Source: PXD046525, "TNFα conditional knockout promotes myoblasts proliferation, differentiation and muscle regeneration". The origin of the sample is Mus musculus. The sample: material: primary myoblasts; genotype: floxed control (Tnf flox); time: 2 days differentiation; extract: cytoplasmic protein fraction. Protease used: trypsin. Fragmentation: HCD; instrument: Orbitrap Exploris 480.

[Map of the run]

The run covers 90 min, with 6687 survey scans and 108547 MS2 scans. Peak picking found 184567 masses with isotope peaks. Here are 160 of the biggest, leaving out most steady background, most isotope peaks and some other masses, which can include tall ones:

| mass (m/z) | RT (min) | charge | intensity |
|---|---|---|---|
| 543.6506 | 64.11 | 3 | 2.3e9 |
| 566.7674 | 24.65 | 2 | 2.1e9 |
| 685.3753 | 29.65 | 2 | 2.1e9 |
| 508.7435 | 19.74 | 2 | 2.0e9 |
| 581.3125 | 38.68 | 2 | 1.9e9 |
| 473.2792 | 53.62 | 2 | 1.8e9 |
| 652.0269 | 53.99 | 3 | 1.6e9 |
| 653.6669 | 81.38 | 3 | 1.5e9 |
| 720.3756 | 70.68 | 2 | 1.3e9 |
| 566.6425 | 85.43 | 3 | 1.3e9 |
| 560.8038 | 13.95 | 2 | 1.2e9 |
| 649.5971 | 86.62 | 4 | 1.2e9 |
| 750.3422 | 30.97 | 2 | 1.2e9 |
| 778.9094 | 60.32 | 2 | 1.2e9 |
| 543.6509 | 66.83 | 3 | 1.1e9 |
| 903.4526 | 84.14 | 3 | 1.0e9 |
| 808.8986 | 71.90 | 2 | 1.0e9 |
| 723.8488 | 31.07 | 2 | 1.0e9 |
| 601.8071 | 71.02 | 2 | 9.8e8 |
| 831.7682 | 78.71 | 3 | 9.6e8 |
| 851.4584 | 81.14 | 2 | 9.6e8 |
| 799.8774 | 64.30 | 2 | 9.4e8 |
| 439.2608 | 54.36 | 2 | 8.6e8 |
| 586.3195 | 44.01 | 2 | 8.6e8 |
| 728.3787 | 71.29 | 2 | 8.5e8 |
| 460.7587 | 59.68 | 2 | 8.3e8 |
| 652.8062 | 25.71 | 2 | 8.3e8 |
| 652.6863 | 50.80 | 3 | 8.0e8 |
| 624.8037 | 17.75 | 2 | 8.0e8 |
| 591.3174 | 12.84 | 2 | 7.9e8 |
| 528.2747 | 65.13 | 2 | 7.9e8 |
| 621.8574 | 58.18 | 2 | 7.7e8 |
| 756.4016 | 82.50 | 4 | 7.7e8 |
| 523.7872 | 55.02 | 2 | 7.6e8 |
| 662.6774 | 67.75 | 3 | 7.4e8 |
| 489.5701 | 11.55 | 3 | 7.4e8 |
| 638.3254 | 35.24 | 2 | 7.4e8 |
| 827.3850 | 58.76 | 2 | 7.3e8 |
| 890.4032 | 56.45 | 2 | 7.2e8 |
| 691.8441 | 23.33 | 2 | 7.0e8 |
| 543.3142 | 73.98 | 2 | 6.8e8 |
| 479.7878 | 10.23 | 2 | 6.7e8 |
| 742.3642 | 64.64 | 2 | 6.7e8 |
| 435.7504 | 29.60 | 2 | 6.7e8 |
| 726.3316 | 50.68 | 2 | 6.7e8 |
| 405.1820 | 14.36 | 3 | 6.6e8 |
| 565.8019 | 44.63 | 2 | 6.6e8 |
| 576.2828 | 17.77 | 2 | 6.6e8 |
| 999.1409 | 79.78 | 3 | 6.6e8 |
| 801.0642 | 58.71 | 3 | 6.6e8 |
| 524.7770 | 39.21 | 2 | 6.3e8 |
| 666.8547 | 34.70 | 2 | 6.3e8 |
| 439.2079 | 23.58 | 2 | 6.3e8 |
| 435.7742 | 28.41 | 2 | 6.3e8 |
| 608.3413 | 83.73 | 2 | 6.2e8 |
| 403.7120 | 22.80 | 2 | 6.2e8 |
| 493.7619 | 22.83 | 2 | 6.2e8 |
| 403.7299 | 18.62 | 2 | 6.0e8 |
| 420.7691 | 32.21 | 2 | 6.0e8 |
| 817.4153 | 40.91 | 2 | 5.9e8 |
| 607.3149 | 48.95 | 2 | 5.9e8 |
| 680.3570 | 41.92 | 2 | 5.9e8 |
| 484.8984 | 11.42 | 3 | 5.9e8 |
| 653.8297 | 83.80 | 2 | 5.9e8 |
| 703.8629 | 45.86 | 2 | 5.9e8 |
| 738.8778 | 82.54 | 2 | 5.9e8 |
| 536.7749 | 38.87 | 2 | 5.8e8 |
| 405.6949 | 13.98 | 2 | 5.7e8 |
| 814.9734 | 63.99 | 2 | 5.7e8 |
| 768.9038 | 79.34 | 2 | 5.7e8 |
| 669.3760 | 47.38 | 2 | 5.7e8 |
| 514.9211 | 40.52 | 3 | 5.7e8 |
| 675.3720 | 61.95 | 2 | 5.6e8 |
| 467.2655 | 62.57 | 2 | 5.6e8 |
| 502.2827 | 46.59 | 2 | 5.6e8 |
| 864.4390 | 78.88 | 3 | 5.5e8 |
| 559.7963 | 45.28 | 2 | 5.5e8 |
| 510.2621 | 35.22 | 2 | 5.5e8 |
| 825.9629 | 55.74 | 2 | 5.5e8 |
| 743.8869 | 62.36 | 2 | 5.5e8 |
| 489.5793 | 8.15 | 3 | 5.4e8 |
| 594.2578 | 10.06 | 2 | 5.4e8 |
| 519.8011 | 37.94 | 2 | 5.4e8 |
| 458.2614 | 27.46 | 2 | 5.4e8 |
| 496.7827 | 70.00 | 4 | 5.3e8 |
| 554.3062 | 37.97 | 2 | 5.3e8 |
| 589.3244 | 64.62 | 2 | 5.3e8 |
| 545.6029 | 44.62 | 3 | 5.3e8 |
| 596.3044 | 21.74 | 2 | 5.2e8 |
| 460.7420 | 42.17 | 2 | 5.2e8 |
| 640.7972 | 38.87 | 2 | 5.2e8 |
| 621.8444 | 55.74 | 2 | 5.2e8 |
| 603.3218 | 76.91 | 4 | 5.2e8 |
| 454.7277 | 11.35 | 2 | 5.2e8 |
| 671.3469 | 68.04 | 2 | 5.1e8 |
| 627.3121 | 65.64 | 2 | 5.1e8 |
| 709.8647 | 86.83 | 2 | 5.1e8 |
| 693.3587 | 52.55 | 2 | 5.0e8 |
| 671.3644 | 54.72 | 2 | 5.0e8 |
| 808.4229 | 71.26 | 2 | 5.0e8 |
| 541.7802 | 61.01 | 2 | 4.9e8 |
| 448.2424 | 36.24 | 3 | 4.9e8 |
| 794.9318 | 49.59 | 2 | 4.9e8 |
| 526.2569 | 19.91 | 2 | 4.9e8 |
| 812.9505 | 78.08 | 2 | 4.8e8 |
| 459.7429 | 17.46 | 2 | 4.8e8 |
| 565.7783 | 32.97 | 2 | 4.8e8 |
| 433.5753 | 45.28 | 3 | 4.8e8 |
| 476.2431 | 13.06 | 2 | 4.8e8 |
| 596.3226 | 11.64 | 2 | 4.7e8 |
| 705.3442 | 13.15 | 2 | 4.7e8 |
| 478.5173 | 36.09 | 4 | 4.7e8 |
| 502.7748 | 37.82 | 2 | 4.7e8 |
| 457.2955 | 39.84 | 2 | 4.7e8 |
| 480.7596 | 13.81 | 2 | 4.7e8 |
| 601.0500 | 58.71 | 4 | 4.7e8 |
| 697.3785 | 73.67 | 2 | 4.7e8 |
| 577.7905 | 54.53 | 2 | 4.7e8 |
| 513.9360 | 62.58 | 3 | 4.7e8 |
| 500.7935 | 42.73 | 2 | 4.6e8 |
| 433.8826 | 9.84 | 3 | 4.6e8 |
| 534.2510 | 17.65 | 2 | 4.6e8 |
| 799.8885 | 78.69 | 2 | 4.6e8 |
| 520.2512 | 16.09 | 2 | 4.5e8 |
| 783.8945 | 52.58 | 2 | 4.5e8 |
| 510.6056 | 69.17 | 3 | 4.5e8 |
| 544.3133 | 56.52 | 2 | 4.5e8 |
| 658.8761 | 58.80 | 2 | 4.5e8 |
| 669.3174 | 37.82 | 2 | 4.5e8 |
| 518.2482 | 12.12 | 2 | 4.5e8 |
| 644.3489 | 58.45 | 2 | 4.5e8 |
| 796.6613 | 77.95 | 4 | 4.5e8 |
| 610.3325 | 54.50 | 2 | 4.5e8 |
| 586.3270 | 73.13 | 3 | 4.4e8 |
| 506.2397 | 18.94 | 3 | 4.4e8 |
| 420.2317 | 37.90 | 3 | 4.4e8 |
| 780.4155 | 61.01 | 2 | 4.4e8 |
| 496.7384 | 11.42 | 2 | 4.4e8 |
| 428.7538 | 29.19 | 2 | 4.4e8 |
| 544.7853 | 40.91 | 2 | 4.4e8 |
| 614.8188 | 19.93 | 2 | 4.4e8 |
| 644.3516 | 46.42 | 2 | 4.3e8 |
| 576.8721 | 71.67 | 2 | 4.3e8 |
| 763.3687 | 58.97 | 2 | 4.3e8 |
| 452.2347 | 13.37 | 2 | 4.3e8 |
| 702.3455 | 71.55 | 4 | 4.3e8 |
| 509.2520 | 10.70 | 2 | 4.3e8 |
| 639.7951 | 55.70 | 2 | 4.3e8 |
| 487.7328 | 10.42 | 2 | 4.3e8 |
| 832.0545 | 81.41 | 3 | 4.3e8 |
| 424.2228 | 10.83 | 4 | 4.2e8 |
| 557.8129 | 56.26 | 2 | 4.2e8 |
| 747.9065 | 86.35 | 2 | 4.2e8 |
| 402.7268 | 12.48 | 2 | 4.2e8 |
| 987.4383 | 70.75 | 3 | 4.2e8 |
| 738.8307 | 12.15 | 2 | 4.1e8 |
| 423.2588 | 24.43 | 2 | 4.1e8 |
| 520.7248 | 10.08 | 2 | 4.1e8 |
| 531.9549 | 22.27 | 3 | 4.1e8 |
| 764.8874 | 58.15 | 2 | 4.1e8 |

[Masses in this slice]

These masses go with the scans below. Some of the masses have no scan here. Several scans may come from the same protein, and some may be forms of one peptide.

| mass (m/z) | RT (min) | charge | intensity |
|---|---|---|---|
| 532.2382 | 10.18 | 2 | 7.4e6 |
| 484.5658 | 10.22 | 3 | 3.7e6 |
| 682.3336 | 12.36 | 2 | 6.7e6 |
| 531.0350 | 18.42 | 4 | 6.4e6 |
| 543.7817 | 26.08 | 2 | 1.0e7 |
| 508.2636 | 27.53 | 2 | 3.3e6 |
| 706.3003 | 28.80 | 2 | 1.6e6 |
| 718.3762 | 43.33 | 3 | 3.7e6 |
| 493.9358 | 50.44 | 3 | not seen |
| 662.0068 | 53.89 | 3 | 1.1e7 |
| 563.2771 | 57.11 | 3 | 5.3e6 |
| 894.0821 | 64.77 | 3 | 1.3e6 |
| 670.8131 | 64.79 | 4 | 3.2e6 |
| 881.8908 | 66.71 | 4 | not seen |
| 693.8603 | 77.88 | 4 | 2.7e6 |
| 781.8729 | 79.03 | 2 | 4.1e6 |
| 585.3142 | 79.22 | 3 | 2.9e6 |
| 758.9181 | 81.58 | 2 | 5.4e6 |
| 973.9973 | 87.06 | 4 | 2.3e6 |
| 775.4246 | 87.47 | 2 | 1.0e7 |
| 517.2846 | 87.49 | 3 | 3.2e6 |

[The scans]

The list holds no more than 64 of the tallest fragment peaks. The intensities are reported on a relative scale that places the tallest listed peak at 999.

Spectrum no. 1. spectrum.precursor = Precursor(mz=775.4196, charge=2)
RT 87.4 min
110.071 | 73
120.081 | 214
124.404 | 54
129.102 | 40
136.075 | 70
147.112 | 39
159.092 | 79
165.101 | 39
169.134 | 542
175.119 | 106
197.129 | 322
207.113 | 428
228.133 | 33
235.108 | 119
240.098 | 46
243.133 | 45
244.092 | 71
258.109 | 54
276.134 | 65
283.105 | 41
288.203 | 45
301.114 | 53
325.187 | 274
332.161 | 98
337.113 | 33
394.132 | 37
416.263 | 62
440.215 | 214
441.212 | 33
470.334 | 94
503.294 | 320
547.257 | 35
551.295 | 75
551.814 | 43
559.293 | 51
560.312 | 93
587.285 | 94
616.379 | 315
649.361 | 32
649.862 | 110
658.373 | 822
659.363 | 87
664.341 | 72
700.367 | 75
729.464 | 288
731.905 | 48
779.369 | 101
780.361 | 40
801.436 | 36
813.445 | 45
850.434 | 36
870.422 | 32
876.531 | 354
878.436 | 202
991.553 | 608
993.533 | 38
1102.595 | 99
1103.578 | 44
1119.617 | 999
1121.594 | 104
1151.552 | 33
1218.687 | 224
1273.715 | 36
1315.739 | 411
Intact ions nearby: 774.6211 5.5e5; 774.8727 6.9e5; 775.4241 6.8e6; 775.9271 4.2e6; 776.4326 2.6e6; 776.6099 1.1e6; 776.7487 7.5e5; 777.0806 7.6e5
Peak labels: y1 +R = 175.119; y2 +L = 288.203; y3 +Q = 416.263; y4 +S = 503.294; y5 +L = 616.379; y6 +L = 729.464; y7 +F = 876.531; y8 +D = 991.553; y9 +Q = 1119.617; y9^2 = 560.312; y10 +V = 1218.687; y11 +P = 1315.739; y11^2 = 658.373; y12^2 +F = 731.905; b2 +SF = 235.108; b3 +P = 332.161; b5 +VQ = 559.293; y9-NH3 = 1102.595; y11-NH3^2 = 649.862; a2 = 207.113; internal PV-CO = 169.134; internal PV = 197.129; internal VQ = 228.133; internal QD = 244.092; internal PVQ = 325.187; internal PVQD = 440.215; internal PVQDF = 587.285; internal PVQDFL = 700.367; imm F = 120.081
Plausible peptides:
- SFPVQDFLLSQLR (confidence 90%)
Protein: Prolyl 3-hydroxylase 3 (P3h3, Q8CG70)

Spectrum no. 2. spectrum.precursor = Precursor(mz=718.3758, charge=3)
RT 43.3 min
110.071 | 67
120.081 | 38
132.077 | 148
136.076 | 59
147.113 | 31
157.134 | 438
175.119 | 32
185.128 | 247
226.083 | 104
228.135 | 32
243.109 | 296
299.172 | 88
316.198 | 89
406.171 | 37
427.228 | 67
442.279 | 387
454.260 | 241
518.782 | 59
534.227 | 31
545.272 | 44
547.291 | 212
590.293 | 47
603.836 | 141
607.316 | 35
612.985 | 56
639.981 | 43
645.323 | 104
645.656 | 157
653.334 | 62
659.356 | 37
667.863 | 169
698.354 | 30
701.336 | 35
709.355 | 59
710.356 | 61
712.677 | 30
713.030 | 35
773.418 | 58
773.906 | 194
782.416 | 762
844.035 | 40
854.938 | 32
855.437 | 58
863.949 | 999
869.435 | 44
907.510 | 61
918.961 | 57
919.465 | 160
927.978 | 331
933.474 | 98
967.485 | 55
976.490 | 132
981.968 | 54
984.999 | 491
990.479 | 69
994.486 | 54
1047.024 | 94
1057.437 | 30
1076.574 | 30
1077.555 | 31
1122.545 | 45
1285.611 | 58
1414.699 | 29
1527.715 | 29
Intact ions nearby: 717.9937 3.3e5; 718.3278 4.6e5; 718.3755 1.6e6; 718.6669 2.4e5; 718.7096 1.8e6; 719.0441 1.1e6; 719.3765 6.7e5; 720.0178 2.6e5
Peak labels: y1 +R = 175.119; y4 +LGP = 442.279; y8 = 907.510; y8^2 = 454.260; y9^2 +E = 518.782; y10^2 +G = 547.291; y11^2 +L = 603.836; y12^2 +Q = 667.863; y14^2 +QT = 782.416; y15^2 +Y = 863.949; y16^2 +Q = 927.978; y17^2 +N = 984.999; b2 +AL = 185.128; b3 +N = 299.172; b4 +Q = 427.228; b5 +Y = 590.293; y12-NH3^2 = 659.356; y14-H2O^2 = 773.418; y14-NH3^2 = 773.906; y15-H2O^2 = 854.938; y15-NH3^2 = 855.437; y16-NH3^2 = 919.465; y17-NH3^2 = 976.490; a2 = 157.134; internal LN = 228.135; internal NQ = 243.109; internal NQY = 406.171; internal NQYQ = 534.227; imm Y = 136.076
Plausible peptides:
- ALNQYQTQLGEPRPDLGPR (confidence 99%)
Protein: Prolyl 3-hydroxylase 3 (P3h3, Q8CG70)

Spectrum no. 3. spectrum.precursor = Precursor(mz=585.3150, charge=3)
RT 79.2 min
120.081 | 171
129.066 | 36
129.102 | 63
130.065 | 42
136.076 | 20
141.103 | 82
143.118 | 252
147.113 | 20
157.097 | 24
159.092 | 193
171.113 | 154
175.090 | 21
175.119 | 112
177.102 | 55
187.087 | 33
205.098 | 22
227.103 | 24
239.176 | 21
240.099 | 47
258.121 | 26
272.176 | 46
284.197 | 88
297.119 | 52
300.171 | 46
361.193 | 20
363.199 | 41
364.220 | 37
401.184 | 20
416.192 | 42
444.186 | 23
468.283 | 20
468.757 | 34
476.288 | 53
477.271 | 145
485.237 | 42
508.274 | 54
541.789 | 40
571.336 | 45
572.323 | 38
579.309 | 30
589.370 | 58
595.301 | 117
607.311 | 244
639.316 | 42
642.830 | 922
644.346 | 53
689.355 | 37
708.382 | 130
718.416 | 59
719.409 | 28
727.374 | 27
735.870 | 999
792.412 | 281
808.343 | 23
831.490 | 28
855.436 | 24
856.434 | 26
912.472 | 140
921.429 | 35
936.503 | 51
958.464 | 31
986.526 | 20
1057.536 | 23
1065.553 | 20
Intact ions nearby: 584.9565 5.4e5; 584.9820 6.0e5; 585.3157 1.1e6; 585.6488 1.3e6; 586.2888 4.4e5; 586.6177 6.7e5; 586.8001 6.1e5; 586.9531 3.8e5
Peak labels: y1 +R = 175.119; y4 +PLW = 571.336; y5^2 +R = 364.220; y7^2 +PE = 477.271; y8^2 +E = 541.789; y9^2 +M = 607.311; y10^2 +A = 642.830; y11^2 +W = 735.870; y12^2 +L = 792.412; b2 +GL = 171.113; b3 +L = 284.197; y7-NH3 = 936.503; y7-NH3^2 = 468.757; y8-NH3 = 1065.553; a2 = 143.118; precursor-H2O^3 = 579.309; internal EP = 227.103; internal LW-CO = 272.176; internal LW = 300.171; imm W = 159.092
Plausible peptides:
- GLLWAMEPERPLWR (confidence 99%)
Protein: Acyl-coenzyme A thioesterase 2, mitochondrial (Acot2, Q9QYR9)

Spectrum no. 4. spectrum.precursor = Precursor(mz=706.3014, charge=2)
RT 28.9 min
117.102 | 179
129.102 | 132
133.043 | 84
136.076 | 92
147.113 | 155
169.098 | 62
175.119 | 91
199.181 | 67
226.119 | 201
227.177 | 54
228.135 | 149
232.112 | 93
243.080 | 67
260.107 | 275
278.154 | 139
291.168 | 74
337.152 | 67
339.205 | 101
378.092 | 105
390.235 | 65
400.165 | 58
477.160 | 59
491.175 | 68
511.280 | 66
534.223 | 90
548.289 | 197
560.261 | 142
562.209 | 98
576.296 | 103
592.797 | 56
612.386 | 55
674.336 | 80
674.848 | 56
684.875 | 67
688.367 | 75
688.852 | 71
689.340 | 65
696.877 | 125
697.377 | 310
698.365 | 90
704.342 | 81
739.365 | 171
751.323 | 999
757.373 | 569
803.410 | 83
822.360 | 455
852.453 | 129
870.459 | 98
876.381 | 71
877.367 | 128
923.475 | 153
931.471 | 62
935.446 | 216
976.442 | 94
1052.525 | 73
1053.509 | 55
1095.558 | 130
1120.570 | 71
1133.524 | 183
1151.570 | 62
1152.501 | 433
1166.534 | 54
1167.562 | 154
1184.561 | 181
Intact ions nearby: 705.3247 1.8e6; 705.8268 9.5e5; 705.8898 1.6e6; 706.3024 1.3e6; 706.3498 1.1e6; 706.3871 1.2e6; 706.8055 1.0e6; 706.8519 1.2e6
Peak labels: y1 +R = 175.119; y6 = 751.323; y7 +A = 822.360; y8 +L = 935.446; y10 +GC(+57.02) = 1152.501; b2 +VC(+57.02) = 260.107; b4 +GC(+57.02) = 477.160; a2 = 232.112; internal C(+57.02)GC(+57.02) = 378.092; internal C(+57.02)GC(+57.02)L = 491.175; imm C(cam) = 133.043
Plausible peptides:
- VC(+57.02)GC(+57.02)LAPMTC(+57.02)SR (confidence 90%)
Protein: Programmed cell death protein 2 (Pdcd2, P46718)

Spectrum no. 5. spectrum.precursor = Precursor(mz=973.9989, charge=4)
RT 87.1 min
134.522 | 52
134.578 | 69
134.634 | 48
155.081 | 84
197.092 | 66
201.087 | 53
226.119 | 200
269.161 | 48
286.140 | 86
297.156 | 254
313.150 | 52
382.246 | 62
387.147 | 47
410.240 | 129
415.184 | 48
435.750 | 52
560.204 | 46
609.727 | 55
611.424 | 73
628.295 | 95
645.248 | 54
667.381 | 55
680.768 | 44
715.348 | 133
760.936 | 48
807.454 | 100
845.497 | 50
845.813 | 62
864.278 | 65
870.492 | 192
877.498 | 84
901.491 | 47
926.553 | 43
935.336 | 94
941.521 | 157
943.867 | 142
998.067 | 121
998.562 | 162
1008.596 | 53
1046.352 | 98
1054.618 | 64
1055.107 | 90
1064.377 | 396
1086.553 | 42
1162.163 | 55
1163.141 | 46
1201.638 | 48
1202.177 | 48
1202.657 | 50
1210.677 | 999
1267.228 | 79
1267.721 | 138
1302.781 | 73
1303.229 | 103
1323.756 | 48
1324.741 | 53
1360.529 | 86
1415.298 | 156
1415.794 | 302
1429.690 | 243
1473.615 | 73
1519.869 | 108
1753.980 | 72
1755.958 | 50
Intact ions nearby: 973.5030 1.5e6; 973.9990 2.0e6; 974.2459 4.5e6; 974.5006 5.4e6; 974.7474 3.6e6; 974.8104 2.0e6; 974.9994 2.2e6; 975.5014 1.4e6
Peak labels: y5 = 611.424; y7 +WE = 926.553; y12 = 1323.756; y14 +PV = 1519.869; y16 +PH = 1753.980; y16^2 = 877.498; y18^2 +GA = 941.521; y19^2 +L = 998.067; y20^2 +L = 1054.618; y22^2 +SQ = 1162.163; y23^2 +P = 1210.677; y23^3 = 807.454; y24^2 +L = 1267.228; y28^2 = 1415.298; y28^3 = 943.867; b9 = 935.336; b10 +E = 1064.377; b14 = 1360.529; b15 +L = 1473.615; y8-NH3 = 1008.596; y23-NH3^2 = 1202.177; b10-H2O = 1046.352; internal PG = 155.081; internal AE = 201.087; internal PGA = 226.119; internal PGAA = 297.156; internal PSQ = 313.150; internal PGAAL = 410.240; y19^2+i = 998.562; y24^2+i = 1267.721; y28^2+i = 1415.794
Plausible peptides:
- QEC(+57.02)GASC(+57.02)AAEPGAALPSQLLGAPHPVSGPGVWEPLLLR (confidence 90%)
Protein: Prolyl 3-hydroxylase 3 (P3h3, Q8CG70)

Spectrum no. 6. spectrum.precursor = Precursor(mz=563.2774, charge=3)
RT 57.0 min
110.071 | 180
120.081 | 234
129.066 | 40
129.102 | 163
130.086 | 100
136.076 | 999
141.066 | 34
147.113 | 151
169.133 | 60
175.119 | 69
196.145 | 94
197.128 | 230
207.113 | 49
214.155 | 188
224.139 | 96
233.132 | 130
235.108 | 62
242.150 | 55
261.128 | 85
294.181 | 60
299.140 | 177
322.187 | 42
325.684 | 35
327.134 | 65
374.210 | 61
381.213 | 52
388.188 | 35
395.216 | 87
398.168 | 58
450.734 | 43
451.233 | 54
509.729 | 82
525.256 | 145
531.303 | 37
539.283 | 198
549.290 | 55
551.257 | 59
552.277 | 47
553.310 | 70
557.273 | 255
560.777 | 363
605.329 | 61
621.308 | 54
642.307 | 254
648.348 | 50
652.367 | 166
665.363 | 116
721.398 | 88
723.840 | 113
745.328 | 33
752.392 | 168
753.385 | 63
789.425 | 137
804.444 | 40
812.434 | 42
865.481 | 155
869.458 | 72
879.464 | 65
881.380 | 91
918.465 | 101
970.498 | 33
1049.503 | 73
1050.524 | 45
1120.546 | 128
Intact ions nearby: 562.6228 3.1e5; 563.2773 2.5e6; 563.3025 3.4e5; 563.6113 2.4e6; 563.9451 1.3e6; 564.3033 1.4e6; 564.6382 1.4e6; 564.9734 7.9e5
Peak labels: y1 +K = 147.113; y2 +F = 294.181; y3 +S = 381.213; y5 +GT = 539.283; y6 +L = 652.367; y7 +H = 789.425; y7^2 = 395.216; y8 +E = 918.465; y9 +M = 1049.503; y9^2 = 525.256; y10 +A = 1120.546; y10^2 = 560.777; y11^2 +Y = 642.307; y12^2 +Y = 723.840; b2 +QL = 242.150; y1-H2O = 129.102; y1-NH3 = 130.086; y8-H2O^2 = 450.734; b2-H2O = 224.139; b3-NH3 = 388.188; b5-H2O = 621.308; b7-H2O = 881.380; b8-H2O^2 = 509.729; a2 = 214.155; precursor-H2O^3 = 557.273; internal YA-CO = 207.113; internal YA = 235.108; internal YY-CO = 299.140; internal YY = 327.134; internal YYA = 398.168; imm H = 110.071; imm F = 120.081; imm Y = 136.076
Plausible peptides:
- QLYYAMEHLGTSFK (confidence 99%)
Protein: Prolyl 3-hydroxylase 3 (P3h3, Q8CG70)

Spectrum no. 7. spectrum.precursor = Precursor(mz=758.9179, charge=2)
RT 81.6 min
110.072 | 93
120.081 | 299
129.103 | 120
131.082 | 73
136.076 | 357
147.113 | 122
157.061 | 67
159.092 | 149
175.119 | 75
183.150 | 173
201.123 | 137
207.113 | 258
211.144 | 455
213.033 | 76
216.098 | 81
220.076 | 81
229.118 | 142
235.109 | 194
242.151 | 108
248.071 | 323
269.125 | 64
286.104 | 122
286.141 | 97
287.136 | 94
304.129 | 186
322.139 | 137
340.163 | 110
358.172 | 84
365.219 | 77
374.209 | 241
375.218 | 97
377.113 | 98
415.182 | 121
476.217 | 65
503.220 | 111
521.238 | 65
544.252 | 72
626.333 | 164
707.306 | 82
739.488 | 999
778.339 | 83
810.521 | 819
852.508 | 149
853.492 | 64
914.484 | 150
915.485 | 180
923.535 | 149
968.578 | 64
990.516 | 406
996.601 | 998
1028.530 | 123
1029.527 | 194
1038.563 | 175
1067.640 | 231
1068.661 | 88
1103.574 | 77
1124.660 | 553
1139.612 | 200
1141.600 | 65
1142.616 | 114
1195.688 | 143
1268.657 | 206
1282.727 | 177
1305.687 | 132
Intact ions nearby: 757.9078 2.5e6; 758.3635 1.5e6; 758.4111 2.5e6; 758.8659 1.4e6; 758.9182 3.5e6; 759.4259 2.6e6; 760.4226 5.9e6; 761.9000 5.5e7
Peak labels: y1 +R = 175.119; y7 = 739.488; y8 +A = 810.521; y9 +W = 996.601; y10 +A = 1067.640; y11 +G = 1124.660; y12 +A = 1195.688; y13 +S = 1282.727; b2 +AY = 235.109; b3 +S = 322.139; b6 +AGA = 521.238; b7 +W = 707.306; b3-H2O = 304.129; b6-H2O = 503.220; a2 = 207.113; internal SAG = 216.098; internal AVA = 242.151; internal SAGA = 287.136; imm Y = 136.076; imm W = 159.092
Plausible peptides:
- AYSAGAWAPAVALLR (confidence 99%)
Protein: Prolyl 3-hydroxylase 3 (P3h3, Q8CG70)
Probably mixed in: SC(+57.02)ETDALINFFAK/2 at m/z 758.36, with y1 = 147.113; b2 = 248.071; y3 = 365.219; b3 = 377.113; y5 = 626.333; y8 = 923.535; y9 = 1038.563; y10 = 1139.612; y11 = 1268.657

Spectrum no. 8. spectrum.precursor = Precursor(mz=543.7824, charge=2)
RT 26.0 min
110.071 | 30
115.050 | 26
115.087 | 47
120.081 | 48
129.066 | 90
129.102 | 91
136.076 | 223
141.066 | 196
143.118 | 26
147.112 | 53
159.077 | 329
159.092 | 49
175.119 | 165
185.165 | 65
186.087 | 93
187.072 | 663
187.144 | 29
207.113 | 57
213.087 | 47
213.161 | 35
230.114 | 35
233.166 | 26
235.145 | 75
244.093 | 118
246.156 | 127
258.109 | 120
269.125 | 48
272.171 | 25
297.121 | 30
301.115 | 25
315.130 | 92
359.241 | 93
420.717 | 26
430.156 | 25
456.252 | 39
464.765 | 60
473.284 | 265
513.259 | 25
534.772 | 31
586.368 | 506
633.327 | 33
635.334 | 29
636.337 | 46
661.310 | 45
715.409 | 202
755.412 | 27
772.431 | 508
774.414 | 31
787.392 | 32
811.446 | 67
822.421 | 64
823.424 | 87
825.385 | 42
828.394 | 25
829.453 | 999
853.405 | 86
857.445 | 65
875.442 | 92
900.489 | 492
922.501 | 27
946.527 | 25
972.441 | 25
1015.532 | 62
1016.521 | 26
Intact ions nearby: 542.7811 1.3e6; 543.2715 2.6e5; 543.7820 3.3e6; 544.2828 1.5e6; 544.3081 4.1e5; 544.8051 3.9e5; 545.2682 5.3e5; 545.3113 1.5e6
Peak labels: y1 +R = 175.119; y2 +A = 246.156; y3 +L = 359.241; y4 +N = 473.284; y5 +L = 586.368; y6 +E = 715.409; y7 +G = 772.431; y8 +G = 829.453; y9 +A = 900.489; b2 +AD = 187.072; b3 +A = 258.109; b4 +G = 315.130; y4-NH3 = 456.252; y7-NH3 = 755.412; y8-H2O = 811.446; b4-H2O = 297.121; a2 = 159.077; a3 = 230.114; precursor-H2O^2 = 534.772; internal GG = 115.050; internal AG = 129.066; internal AGG = 186.087; internal DAG = 244.093; internal DAGG = 301.115
Plausible peptides:
- ADAGGELNLAR (confidence 99%)
Protein: Acyl-coenzyme A thioesterase 2, mitochondrial (Acot2, Q9QYR9)

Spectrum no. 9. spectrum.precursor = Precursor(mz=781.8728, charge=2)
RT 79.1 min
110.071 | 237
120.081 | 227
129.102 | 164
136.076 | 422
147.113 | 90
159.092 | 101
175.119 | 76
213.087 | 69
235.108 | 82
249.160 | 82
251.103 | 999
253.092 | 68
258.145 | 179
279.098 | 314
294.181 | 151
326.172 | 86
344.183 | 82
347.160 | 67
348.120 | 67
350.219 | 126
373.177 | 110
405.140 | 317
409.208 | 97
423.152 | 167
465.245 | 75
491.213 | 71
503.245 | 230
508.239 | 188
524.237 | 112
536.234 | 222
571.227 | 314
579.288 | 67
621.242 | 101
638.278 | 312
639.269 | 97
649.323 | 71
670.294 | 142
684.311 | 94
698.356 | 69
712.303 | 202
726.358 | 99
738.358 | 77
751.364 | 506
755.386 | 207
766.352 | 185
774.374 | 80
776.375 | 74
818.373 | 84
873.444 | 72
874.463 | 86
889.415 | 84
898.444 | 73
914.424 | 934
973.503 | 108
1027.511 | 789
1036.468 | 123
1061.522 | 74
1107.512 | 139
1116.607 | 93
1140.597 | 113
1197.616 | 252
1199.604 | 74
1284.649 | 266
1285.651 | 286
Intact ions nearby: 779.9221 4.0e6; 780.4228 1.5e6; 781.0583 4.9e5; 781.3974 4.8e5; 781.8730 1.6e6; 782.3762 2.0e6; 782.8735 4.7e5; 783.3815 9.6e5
Peak labels: y1 +K = 147.113; y2 +F = 294.181; y3 +D = 409.208; y4 +D = 524.237; y5 +N = 638.278; y6 +L = 751.364; y7 +Y = 914.424; y8 +L = 1027.511; y9 +L = 1140.597; y10 +G = 1197.616; y11 +S = 1284.649; b2 +DY = 279.098; b4 +SG = 423.152; b5 +L = 536.234; b6 +L = 649.323; y1-H2O = 129.102; b3-H2O = 348.120; b4-H2O = 405.140; a2 = 251.103; a5 = 508.239; internal SGL = 258.145; imm F = 120.081; imm Y = 136.076; y11+i = 1285.651
Plausible peptides:
- DYSGLLYLNDDFK (confidence 99%)
Protein: Prolyl 3-hydroxylase 3 (P3h3, Q8CG70)

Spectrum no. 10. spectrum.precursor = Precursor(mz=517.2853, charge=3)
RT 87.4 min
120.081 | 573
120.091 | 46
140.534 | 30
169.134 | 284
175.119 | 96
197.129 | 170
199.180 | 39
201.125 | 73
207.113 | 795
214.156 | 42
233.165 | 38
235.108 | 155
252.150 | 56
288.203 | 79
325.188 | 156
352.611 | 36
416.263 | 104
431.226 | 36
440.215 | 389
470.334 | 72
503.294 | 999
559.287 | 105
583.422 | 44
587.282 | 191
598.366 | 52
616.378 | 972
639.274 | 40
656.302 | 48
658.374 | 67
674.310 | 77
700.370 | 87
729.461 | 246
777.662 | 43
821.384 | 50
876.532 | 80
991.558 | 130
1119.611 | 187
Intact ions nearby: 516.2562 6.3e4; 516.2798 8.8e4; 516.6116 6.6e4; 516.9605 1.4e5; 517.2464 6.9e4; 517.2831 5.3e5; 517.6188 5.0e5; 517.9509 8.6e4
Same neutral mass as scan 1, at another charge and at about the same time. The peaks in common include that scan's y3, y4, y5, y6, y7, y8, y9 and y11^2.
Peak labels: y1 +R = 175.119; y2 +L = 288.203; y3 +Q = 416.263; y4 +S = 503.294; y4^2 = 252.150; y5 +L = 616.378; y6 +L = 729.461; y7 +F = 876.532; y8 +D = 991.558; y9 +Q = 1119.611; y11^2 +PV = 658.374; b2 +SF = 235.108; b4 +PV = 431.226; b5 +Q = 559.287; b6 +D = 674.310; b7 +F = 821.384; y5-H2O = 598.366; b6-H2O = 656.302; a2 = 207.113; internal PV-CO = 169.134; internal PV = 197.129; internal LS = 201.125; internal PVQ = 325.188; internal PVQD = 440.215; internal PVQDF = 587.282; internal PVQDFL = 700.370; imm F = 120.081
Plausible peptides:
- SFPVQDFLLSQLR (confidence 99%)
Protein: Prolyl 3-hydroxylase 3 (P3h3, Q8CG70)

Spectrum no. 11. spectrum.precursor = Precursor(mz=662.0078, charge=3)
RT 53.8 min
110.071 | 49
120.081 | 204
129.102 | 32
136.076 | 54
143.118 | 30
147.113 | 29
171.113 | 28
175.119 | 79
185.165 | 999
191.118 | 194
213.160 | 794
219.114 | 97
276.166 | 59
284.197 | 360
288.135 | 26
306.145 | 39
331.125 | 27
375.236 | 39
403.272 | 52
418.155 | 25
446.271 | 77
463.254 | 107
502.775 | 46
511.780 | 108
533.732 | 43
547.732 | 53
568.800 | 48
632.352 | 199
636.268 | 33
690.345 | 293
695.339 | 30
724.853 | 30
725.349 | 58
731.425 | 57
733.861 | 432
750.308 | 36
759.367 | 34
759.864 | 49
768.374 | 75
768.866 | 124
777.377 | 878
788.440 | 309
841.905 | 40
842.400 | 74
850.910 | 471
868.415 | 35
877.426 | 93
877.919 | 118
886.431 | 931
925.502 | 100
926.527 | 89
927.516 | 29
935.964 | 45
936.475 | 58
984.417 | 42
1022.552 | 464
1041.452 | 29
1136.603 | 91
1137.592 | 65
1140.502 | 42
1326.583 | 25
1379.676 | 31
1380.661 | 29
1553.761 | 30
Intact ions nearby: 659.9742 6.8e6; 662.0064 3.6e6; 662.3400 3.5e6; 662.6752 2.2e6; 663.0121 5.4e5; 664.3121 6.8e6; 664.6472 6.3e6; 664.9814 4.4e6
Peak labels: y1 +R = 175.119; y2 +T = 276.166; y3 +V = 375.236; y4 +A = 446.271; y5 +W = 632.352; y6 +V = 731.425; y7 +G = 788.440; y8 +H = 925.502; y8^2 = 463.254; y9 +P = 1022.552; y9^2 = 511.780; y10 +N = 1136.603; y10^2 = 568.800; y13 +GGE = 1379.676; y13^2 = 690.345; y14^2 +S = 733.861; y15^2 +S = 777.377; y16^2 +F = 850.910; y17^2 +A = 886.431; y18^2 +V = 935.964; b2 +LV = 213.160; b3 +A = 284.197; y9-H2O^2 = 502.775; y14-H2O^2 = 724.853; y14-NH3^2 = 725.349; y15-H2O^2 = 768.374; y15-NH3^2 = 768.866; y16-H2O^2 = 841.905; y16-NH3^2 = 842.400; y17-H2O^2 = 877.426; y17-NH3^2 = 877.919; a2 = 185.165; internal VA-CO = 143.118; internal VA = 171.113; internal AF-CO = 191.118; internal AF = 219.114; internal AFS-H2O = 288.135; internal AFS = 306.145; internal SGGE = 331.125; imm H = 110.071; imm F = 120.081
Plausible peptides:
- LVAFSSGGENPHGVWAVTR (confidence 99%)
Protein: Prolyl 3-hydroxylase 3 (P3h3, Q8CG70)

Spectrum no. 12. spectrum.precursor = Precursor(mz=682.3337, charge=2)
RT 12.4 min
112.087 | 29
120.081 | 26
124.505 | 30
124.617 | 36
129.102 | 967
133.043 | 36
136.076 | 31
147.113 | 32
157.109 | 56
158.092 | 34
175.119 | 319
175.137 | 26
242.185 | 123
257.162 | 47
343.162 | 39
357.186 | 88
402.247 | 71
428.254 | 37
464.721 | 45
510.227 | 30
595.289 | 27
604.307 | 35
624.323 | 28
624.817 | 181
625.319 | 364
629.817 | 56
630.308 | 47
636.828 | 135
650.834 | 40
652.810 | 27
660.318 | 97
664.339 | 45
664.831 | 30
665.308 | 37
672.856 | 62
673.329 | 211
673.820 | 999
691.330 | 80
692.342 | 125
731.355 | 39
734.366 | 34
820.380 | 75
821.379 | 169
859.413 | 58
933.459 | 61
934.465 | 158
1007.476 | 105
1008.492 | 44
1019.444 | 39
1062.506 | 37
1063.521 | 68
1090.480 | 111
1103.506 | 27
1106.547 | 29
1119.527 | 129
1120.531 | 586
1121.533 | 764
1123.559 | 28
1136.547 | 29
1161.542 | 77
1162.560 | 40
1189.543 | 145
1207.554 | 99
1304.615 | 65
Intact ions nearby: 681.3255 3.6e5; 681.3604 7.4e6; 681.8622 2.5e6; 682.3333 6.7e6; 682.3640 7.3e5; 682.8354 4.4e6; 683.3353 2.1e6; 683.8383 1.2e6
Peak labels: y1 +R = 175.119; y6 = 734.366; y8 +C(+57.02)L = 1007.476; y10 +AE = 1207.554; b3 +RAE = 357.186; b5 +C(+57.02)L = 630.308; b6 +T = 731.355; b7 +Q = 859.413; b8 +C(+57.02) = 1019.444; b8^2 = 510.227; b9 +A = 1090.480; b10 +V = 1189.543; y1-H2O = 157.109; y1-NH3 = 158.092; y2-NH3 = 257.162; precursor-H2O^2 = 673.329; precursor-NH3^2 = 673.820; imm R-NH3 = 112.087; imm C(cam) = 133.043
Plausible peptides:
- RAEC(+57.02)LTQC(+57.02)AVR (confidence 99%)
Protein: Prolyl 3-hydroxylase 3 (P3h3, Q8CG70)
Probably mixed in: LKGELESSDQVR/2 at m/z 680.86, with b2 = 242.185; y3 = 402.247; b4 = 428.254; y5 = 604.307; y7 = 820.380; y9 = 1062.506; y10 = 1119.527

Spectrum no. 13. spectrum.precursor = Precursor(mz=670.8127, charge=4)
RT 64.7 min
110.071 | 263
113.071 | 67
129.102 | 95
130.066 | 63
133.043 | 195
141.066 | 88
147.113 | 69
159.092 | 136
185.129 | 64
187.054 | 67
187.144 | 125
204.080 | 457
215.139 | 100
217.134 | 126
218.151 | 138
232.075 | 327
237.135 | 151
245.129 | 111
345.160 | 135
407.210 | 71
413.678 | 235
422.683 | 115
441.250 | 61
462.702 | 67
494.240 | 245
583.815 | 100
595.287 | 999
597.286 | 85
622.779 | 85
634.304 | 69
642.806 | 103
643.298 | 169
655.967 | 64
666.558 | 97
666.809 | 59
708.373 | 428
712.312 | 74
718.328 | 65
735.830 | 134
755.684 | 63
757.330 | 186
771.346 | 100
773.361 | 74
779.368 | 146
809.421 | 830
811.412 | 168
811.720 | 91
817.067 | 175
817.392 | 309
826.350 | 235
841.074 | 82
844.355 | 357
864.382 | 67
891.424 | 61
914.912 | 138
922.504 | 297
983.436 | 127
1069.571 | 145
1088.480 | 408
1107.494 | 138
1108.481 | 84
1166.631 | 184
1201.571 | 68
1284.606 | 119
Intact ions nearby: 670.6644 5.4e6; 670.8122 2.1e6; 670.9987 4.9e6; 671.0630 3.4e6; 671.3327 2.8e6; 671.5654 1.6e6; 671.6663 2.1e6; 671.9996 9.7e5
Peak labels: y1 +K = 147.113; y2 +A = 218.151; y7 = 891.424; y9 +SE = 1107.494; y10^2 +H = 622.779; y12^2 +PE = 735.830; y13^2 +A = 771.346; y14^2 +W = 864.382; y15^2 +T = 914.912; y16^2 +H = 983.436; y16^3 = 655.967; y18^3 +LW = 755.684; y19^3 +A = 779.368; y20^3 +L = 817.067; b2 +C(+57.02)A = 232.075; b3 +L = 345.160; b15^3 = 597.286; y1-H2O = 129.102; b18-NH3^2 = 1108.481; a1 = 133.043; a2 = 204.080; precursor-NH3^4 = 666.558; imm H = 110.071; imm W = 159.092; precursor-NH3^4+i = 666.809
Plausible peptides:
- C(+57.02)ALALWHTWAPEHSEQEWTEAK (confidence 99%)
Protein: Prolyl 3-hydroxylase 3 (P3h3, Q8CG70)
Probably mixed in: VHYENNSPFLTITSMTR/3 at m/z 670.66, with b2 = 237.135; y3 = 407.210; y4 = 494.240; y5 = 595.287; y6 = 708.373; b6 = 757.330; y7 = 809.421; b7 = 844.355; y8 = 922.504; y9 = 1069.571; b9 = 1088.480; y10 = 1166.631; b10 = 1201.571

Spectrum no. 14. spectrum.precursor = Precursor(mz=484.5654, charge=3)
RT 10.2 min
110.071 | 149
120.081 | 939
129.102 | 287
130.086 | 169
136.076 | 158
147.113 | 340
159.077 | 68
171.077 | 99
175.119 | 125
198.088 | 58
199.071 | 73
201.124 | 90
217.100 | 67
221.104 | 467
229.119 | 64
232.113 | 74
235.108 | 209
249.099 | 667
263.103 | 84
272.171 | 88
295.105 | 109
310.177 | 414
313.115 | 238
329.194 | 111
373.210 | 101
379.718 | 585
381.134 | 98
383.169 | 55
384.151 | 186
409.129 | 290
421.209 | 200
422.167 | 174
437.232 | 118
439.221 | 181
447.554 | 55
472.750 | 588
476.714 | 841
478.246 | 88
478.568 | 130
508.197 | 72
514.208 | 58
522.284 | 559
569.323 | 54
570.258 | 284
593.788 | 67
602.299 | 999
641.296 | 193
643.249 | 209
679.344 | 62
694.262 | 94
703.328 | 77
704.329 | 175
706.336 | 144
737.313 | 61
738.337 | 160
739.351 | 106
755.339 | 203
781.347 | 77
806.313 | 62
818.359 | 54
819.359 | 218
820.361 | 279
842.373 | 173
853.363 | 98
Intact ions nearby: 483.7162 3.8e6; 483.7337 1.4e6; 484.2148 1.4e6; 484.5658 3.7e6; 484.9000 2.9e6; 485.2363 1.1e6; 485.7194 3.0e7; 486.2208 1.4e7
Peak labels: y1 +R = 175.119; y3 +PG = 329.194; y7^2 = 379.718; y8^2 +D = 437.232; y9^2 +A = 472.750; y10^2 +V = 522.284; y11^2 +C(+57.02) = 602.299; y12^3 +H = 447.554; b2 +(-17.03)-QH = 249.099; b3 +C(+57.02) = 409.129; b4 +V = 508.197; b6 +AD = 694.262; y11-NH3^2 = 593.788; a2 = 221.104; a3 = 381.134; imm H = 110.071
Plausible peptides:
- (-17.03)-QHC(+57.02)VADTATRPGR (confidence 99%)
Protein: Prolyl 3-hydroxylase 3 (P3h3, Q8CG70)

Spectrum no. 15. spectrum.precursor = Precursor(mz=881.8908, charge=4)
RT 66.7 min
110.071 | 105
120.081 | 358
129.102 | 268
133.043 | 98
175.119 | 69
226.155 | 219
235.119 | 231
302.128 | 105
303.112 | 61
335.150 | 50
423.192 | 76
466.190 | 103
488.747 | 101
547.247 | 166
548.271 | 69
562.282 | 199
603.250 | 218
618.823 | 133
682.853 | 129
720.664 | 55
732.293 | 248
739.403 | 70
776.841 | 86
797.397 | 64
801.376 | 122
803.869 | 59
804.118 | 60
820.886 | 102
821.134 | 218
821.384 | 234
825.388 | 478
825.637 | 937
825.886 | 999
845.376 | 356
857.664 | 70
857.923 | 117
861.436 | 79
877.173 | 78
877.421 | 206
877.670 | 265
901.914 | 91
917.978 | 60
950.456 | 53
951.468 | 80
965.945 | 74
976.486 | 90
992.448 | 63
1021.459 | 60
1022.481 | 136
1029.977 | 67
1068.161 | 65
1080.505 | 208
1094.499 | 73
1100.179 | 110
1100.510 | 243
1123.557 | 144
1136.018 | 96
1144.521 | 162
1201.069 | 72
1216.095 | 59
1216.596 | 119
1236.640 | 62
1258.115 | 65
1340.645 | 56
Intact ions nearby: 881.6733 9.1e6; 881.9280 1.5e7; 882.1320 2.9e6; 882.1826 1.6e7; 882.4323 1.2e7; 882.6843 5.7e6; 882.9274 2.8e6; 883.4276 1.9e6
Peak labels: y1 +R = 175.119; y6 = 739.403; y16^2 = 857.923; y21^2 = 1144.521; b3 +AAC(+57.02) = 303.112; y21-NH3^2 = 1136.018; imm H = 110.071; imm C(cam) = 133.043
Plausible peptides:
- AAC(+57.02)EGPEEHQGAEEEGEGSQGGLYEAIAGHWIR (confidence 60%)
Protein: Prolyl 3-hydroxylase 3 (P3h3, Q8CG70), if the peptide is right

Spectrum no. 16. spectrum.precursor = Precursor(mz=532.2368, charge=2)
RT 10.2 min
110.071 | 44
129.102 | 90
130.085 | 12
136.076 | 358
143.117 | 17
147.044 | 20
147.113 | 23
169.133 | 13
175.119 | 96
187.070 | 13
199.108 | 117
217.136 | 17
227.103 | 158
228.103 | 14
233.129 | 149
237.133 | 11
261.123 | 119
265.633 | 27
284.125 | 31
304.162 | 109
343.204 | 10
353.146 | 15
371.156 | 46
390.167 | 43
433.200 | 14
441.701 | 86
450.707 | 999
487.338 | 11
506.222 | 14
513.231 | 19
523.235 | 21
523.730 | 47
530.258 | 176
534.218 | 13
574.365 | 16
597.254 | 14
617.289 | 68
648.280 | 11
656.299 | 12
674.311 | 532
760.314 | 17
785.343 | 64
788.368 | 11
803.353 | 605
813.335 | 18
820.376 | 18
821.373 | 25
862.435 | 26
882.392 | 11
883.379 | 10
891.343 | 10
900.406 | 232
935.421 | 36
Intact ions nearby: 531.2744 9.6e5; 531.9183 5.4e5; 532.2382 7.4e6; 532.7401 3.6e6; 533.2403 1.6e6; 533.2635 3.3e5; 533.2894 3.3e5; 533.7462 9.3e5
Peak labels: y1 +R = 175.119; y2 +E = 304.162; y3 +E = 433.200; y4 +P = 530.258; y4^2 = 265.633; y5 +S = 617.289; y6 +G = 674.311; y7 +E = 803.353; y8 +P = 900.406; y8^2 = 450.707; b2 +YP = 261.123; b3 +E = 390.167; b5 +GS = 534.218; b7 +PE = 760.314; y4-NH3 = 513.231; y6-H2O = 656.299; y7-H2O = 785.343; y8-H2O = 882.392; y8-NH3 = 883.379; y8-H2O^2 = 441.701; a2 = 233.129; a5 = 506.222; precursor-H2O^2 = 523.235; precursor-NH3^2 = 523.730; internal EG = 187.070; internal PE-CO = 199.108; internal PE = 227.103; internal PEG = 284.125; internal PEGS = 371.156; internal PEGSPE = 597.254; imm Y = 136.076
Plausible peptides:
- YPEGSPEER (confidence 99%)
Protein: Protein-glutamine gamma-glutamyltransferase 2 (Tgm2, P21981)

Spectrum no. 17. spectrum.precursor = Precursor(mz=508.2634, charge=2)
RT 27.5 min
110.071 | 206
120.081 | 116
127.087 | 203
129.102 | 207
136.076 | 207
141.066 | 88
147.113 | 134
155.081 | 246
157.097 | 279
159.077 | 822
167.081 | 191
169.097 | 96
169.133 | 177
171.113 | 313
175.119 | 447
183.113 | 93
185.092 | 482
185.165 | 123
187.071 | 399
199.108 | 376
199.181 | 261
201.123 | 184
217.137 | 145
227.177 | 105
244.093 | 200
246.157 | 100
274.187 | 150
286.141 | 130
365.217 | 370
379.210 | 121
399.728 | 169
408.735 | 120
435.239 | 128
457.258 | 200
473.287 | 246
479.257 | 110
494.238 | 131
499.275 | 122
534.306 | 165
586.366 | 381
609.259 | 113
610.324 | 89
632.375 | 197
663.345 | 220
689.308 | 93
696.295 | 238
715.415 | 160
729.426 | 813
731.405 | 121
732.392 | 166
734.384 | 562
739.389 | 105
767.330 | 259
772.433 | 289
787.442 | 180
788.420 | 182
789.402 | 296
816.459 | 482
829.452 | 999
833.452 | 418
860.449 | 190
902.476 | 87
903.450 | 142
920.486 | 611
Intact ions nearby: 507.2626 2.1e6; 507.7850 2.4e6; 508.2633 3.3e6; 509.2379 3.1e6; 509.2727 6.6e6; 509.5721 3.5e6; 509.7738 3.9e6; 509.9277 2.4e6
Against scan 8, the neutral mass is about 71.04 Da lighter. The peaks in common include scan 8's y1, y2, y4, y5, y6, y7 and y8. Shifted by that mass: scan 8's b3 to 187.071 (b2 here), b4 to 244.093 (b3 here).
Peak labels: y1 +R = 175.119; y2 +A = 246.157; y4 +NL = 473.287; y5 +L = 586.366; y6 +E = 715.415; y7 +G = 772.433; y8 +G = 829.452; b2 +DA = 187.071; b3 +G = 244.093; a2 = 159.077
Plausible peptides:
- DAGGELNLAR (confidence 99%)
Protein: Acyl-coenzyme A thioesterase 2, mitochondrial (Acot2, Q9QYR9)

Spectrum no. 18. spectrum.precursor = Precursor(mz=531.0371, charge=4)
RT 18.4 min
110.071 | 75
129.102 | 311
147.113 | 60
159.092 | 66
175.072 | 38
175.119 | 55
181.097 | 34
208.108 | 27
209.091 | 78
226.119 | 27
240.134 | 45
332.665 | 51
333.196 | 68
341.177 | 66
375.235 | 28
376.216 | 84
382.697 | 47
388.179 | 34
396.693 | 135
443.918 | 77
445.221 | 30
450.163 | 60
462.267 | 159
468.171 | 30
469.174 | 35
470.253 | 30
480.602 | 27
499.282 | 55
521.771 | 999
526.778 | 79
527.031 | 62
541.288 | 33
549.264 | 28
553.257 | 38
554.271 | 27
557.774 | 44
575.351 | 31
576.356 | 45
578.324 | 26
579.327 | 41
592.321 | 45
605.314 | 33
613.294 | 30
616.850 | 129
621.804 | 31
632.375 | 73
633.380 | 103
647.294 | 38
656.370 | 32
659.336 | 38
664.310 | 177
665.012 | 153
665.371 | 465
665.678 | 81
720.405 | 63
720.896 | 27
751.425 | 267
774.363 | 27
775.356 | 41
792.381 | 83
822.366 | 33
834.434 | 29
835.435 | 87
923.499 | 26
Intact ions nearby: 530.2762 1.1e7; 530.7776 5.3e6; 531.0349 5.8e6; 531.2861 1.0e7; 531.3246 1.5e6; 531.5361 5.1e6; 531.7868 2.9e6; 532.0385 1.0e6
Peak labels: y1 +K = 147.113; y2 +W = 333.196; y3 +H = 470.253; y4 +A = 541.288; y6 +PL = 751.425; y6^2 = 376.216; y10^2 = 616.850; y11^2 +P = 665.371; y11^3 = 443.918; y16^3 = 665.012; b5 = 664.310; b5^2 = 332.665; b6 +Q = 792.381; b6^2 = 396.693; b7^2 +P = 445.221; b9^2 +PQ = 557.774; b10^2 +Q = 621.804; y1-H2O = 129.102; y12-NH3^2 = 720.896; b5-NH3 = 647.294; b6-H2O = 774.363; b6-NH3 = 775.356; b6-NH3^2 = 388.179; b9-NH3^2 = 549.264; b10-NH3^2 = 613.294; precursor-NH3^4 = 526.778; internal PPQQK = 579.327; imm H = 110.071; imm W = 159.092; precursor-NH3^4+i = 527.031
Plausible peptides:
- KPWDHQPPQQKPLAHWK (confidence 99%)
Protein: Prolyl 3-hydroxylase 3 (P3h3, Q8CG70)
Probably mixed in: QPDSGISSIR/2 at m/z 530.28, with y1 = 175.119; b2 = 226.119; y3 = 375.235; y4 = 462.267; y5 = 575.351; y6 = 632.375; y8 = 834.434

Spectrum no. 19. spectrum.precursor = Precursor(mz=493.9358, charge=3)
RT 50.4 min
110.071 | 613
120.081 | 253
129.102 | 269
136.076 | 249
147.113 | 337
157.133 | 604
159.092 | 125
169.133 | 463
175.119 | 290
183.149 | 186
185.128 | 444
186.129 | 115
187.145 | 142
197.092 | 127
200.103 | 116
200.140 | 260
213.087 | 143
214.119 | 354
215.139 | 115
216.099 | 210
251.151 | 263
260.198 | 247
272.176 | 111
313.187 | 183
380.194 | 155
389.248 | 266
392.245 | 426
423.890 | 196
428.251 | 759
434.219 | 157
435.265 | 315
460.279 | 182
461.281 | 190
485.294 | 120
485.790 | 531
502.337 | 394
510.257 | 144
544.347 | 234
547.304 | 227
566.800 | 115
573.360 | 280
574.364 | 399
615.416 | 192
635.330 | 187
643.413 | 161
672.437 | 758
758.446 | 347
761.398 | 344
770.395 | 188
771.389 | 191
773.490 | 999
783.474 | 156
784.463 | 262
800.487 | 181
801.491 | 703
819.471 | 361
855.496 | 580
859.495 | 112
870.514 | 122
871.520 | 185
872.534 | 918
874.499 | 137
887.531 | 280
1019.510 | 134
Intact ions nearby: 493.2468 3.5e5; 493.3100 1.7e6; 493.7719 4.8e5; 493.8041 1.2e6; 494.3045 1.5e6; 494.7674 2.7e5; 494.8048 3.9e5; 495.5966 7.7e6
Peak labels: y1 +R = 175.119; y3 +VC(+57.02) = 434.219; y4 +L = 547.304; y8 = 1019.510; y8^2 = 510.257; y9^2 +L = 566.800; y10^2 +H = 635.330; y10^3 = 423.890; a2 = 183.149; imm H = 110.071; imm F = 120.081
Plausible peptides:
- PLHLSFTHLVC(+57.02)R (confidence 85%)
Protein: Prolyl 3-hydroxylase 3 (P3h3, Q8CG70)

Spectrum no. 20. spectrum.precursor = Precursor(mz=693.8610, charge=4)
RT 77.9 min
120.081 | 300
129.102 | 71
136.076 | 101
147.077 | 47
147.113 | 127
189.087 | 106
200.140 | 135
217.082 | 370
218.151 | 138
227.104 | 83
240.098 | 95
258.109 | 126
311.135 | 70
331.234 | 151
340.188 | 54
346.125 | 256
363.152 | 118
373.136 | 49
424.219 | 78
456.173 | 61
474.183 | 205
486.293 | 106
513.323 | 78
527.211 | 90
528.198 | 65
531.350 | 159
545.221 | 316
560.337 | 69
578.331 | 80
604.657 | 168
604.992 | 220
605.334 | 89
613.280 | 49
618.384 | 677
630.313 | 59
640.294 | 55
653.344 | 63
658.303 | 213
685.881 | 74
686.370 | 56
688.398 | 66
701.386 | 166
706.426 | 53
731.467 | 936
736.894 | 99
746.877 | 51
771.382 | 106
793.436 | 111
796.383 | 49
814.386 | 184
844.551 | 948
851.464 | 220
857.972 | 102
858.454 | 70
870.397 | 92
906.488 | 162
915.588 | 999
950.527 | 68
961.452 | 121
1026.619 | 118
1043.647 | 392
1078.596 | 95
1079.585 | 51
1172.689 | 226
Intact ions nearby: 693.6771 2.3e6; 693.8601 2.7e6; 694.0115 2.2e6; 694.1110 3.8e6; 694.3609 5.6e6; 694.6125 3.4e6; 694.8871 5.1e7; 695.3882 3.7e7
Peak labels: y1 +K = 147.113; y4 +PLE = 486.293; y13^2 = 701.386; y14^2 +A = 736.894; y15^2 +L = 793.436; y16^2 +E = 857.972; y17^2 +P = 906.488; y17^3 = 604.657; b6 = 814.386; b7 +F = 961.452; y1-H2O = 129.102; b6-H2O = 796.383; imm F = 120.081; y17^3+i = 604.992
Plausible peptides:
- HWLFTEFPELAPSHSHLTGVPLEK (confidence 90%)
Protein: tRNA N(3)-cytidine methyltransferase METTL2 (Mettl2, Q8BMK1)
Probably mixed in: NINADEAAAMGAVYQAAALSK/3 at m/z 693.68, with y6 = 560.337; y7 = 688.398; y8 = 851.464; b9 = 870.397; y9 = 950.527; y11 = 1078.596

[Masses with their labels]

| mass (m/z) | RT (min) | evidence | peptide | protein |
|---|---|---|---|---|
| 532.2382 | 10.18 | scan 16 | YPEGSPEER | Tgm2 |
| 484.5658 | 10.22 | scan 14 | (-17.03)-QHC(+57.02)VADTATRPGR | P3h3 |
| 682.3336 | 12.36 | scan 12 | RAEC(+57.02)LTQC(+57.02)AVR | P3h3 |
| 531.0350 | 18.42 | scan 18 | KPWDHQPPQQKPLAHWK | P3h3 |
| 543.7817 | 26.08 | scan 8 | ADAGGELNLAR | Acot2 |
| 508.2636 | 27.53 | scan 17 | DAGGELNLAR | Acot2 |
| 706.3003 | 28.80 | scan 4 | VC(+57.02)GC(+57.02)LAPMTC(+57.02)SR | Pdcd2 |
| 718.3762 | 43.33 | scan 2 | ALNQYQTQLGEPRPDLGPR | P3h3 |
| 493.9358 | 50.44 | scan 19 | PLHLSFTHLVC(+57.02)R | P3h3 |
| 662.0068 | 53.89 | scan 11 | LVAFSSGGENPHGVWAVTR | P3h3 |
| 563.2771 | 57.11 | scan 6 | QLYYAMEHLGTSFK | P3h3 |
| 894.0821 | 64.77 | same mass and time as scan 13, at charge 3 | C(+57.02)ALALWHTWAPEHSEQEWTEAK | P3h3 |
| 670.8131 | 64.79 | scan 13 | C(+57.02)ALALWHTWAPEHSEQEWTEAK | P3h3 |
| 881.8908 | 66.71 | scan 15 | AAC(+57.02)EGPEEHQGAEEEGEGSQGGLYEAIAGHWIR (uncertain) | P3h3, if the peptide is right |
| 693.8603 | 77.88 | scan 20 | HWLFTEFPELAPSHSHLTGVPLEK | Mettl2 |
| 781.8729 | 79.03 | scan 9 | DYSGLLYLNDDFK | P3h3 |
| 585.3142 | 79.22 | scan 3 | GLLWAMEPERPLWR | Acot2 |
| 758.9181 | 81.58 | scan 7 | AYSAGAWAPAVALLR | P3h3 |
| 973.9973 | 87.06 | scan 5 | QEC(+57.02)GASC(+57.02)AAEPGAALPSQLLGAPHPVSGPGVWEPLLLR | P3h3 |
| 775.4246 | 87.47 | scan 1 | SFPVQDFLLSQLR | P3h3 |
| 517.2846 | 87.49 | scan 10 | SFPVQDFLLSQLR | P3h3 |

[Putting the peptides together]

- Scans 1, 2, 5, 6, 7, 9, 10, 11, 12, 13, 14, 18 and 19: 12 peptides of Prolyl 3-hydroxylase 3 (P3h3, Q8CG70). These scans cover residues 49-63, 77-114, 119-129, 291-316, 351-369, 385-398, 424-440, 551-562, 604-616, 641-659 and 663-684 of its 732 residues. Scan 15 may belong here too.
- Scans 3, 8 and 17: 3 peptides of Acyl-coenzyme A thioesterase 2, mitochondrial (Acot2, Q9QYR9). These scans cover residues 95-105 and 120-133 of its 453 residues.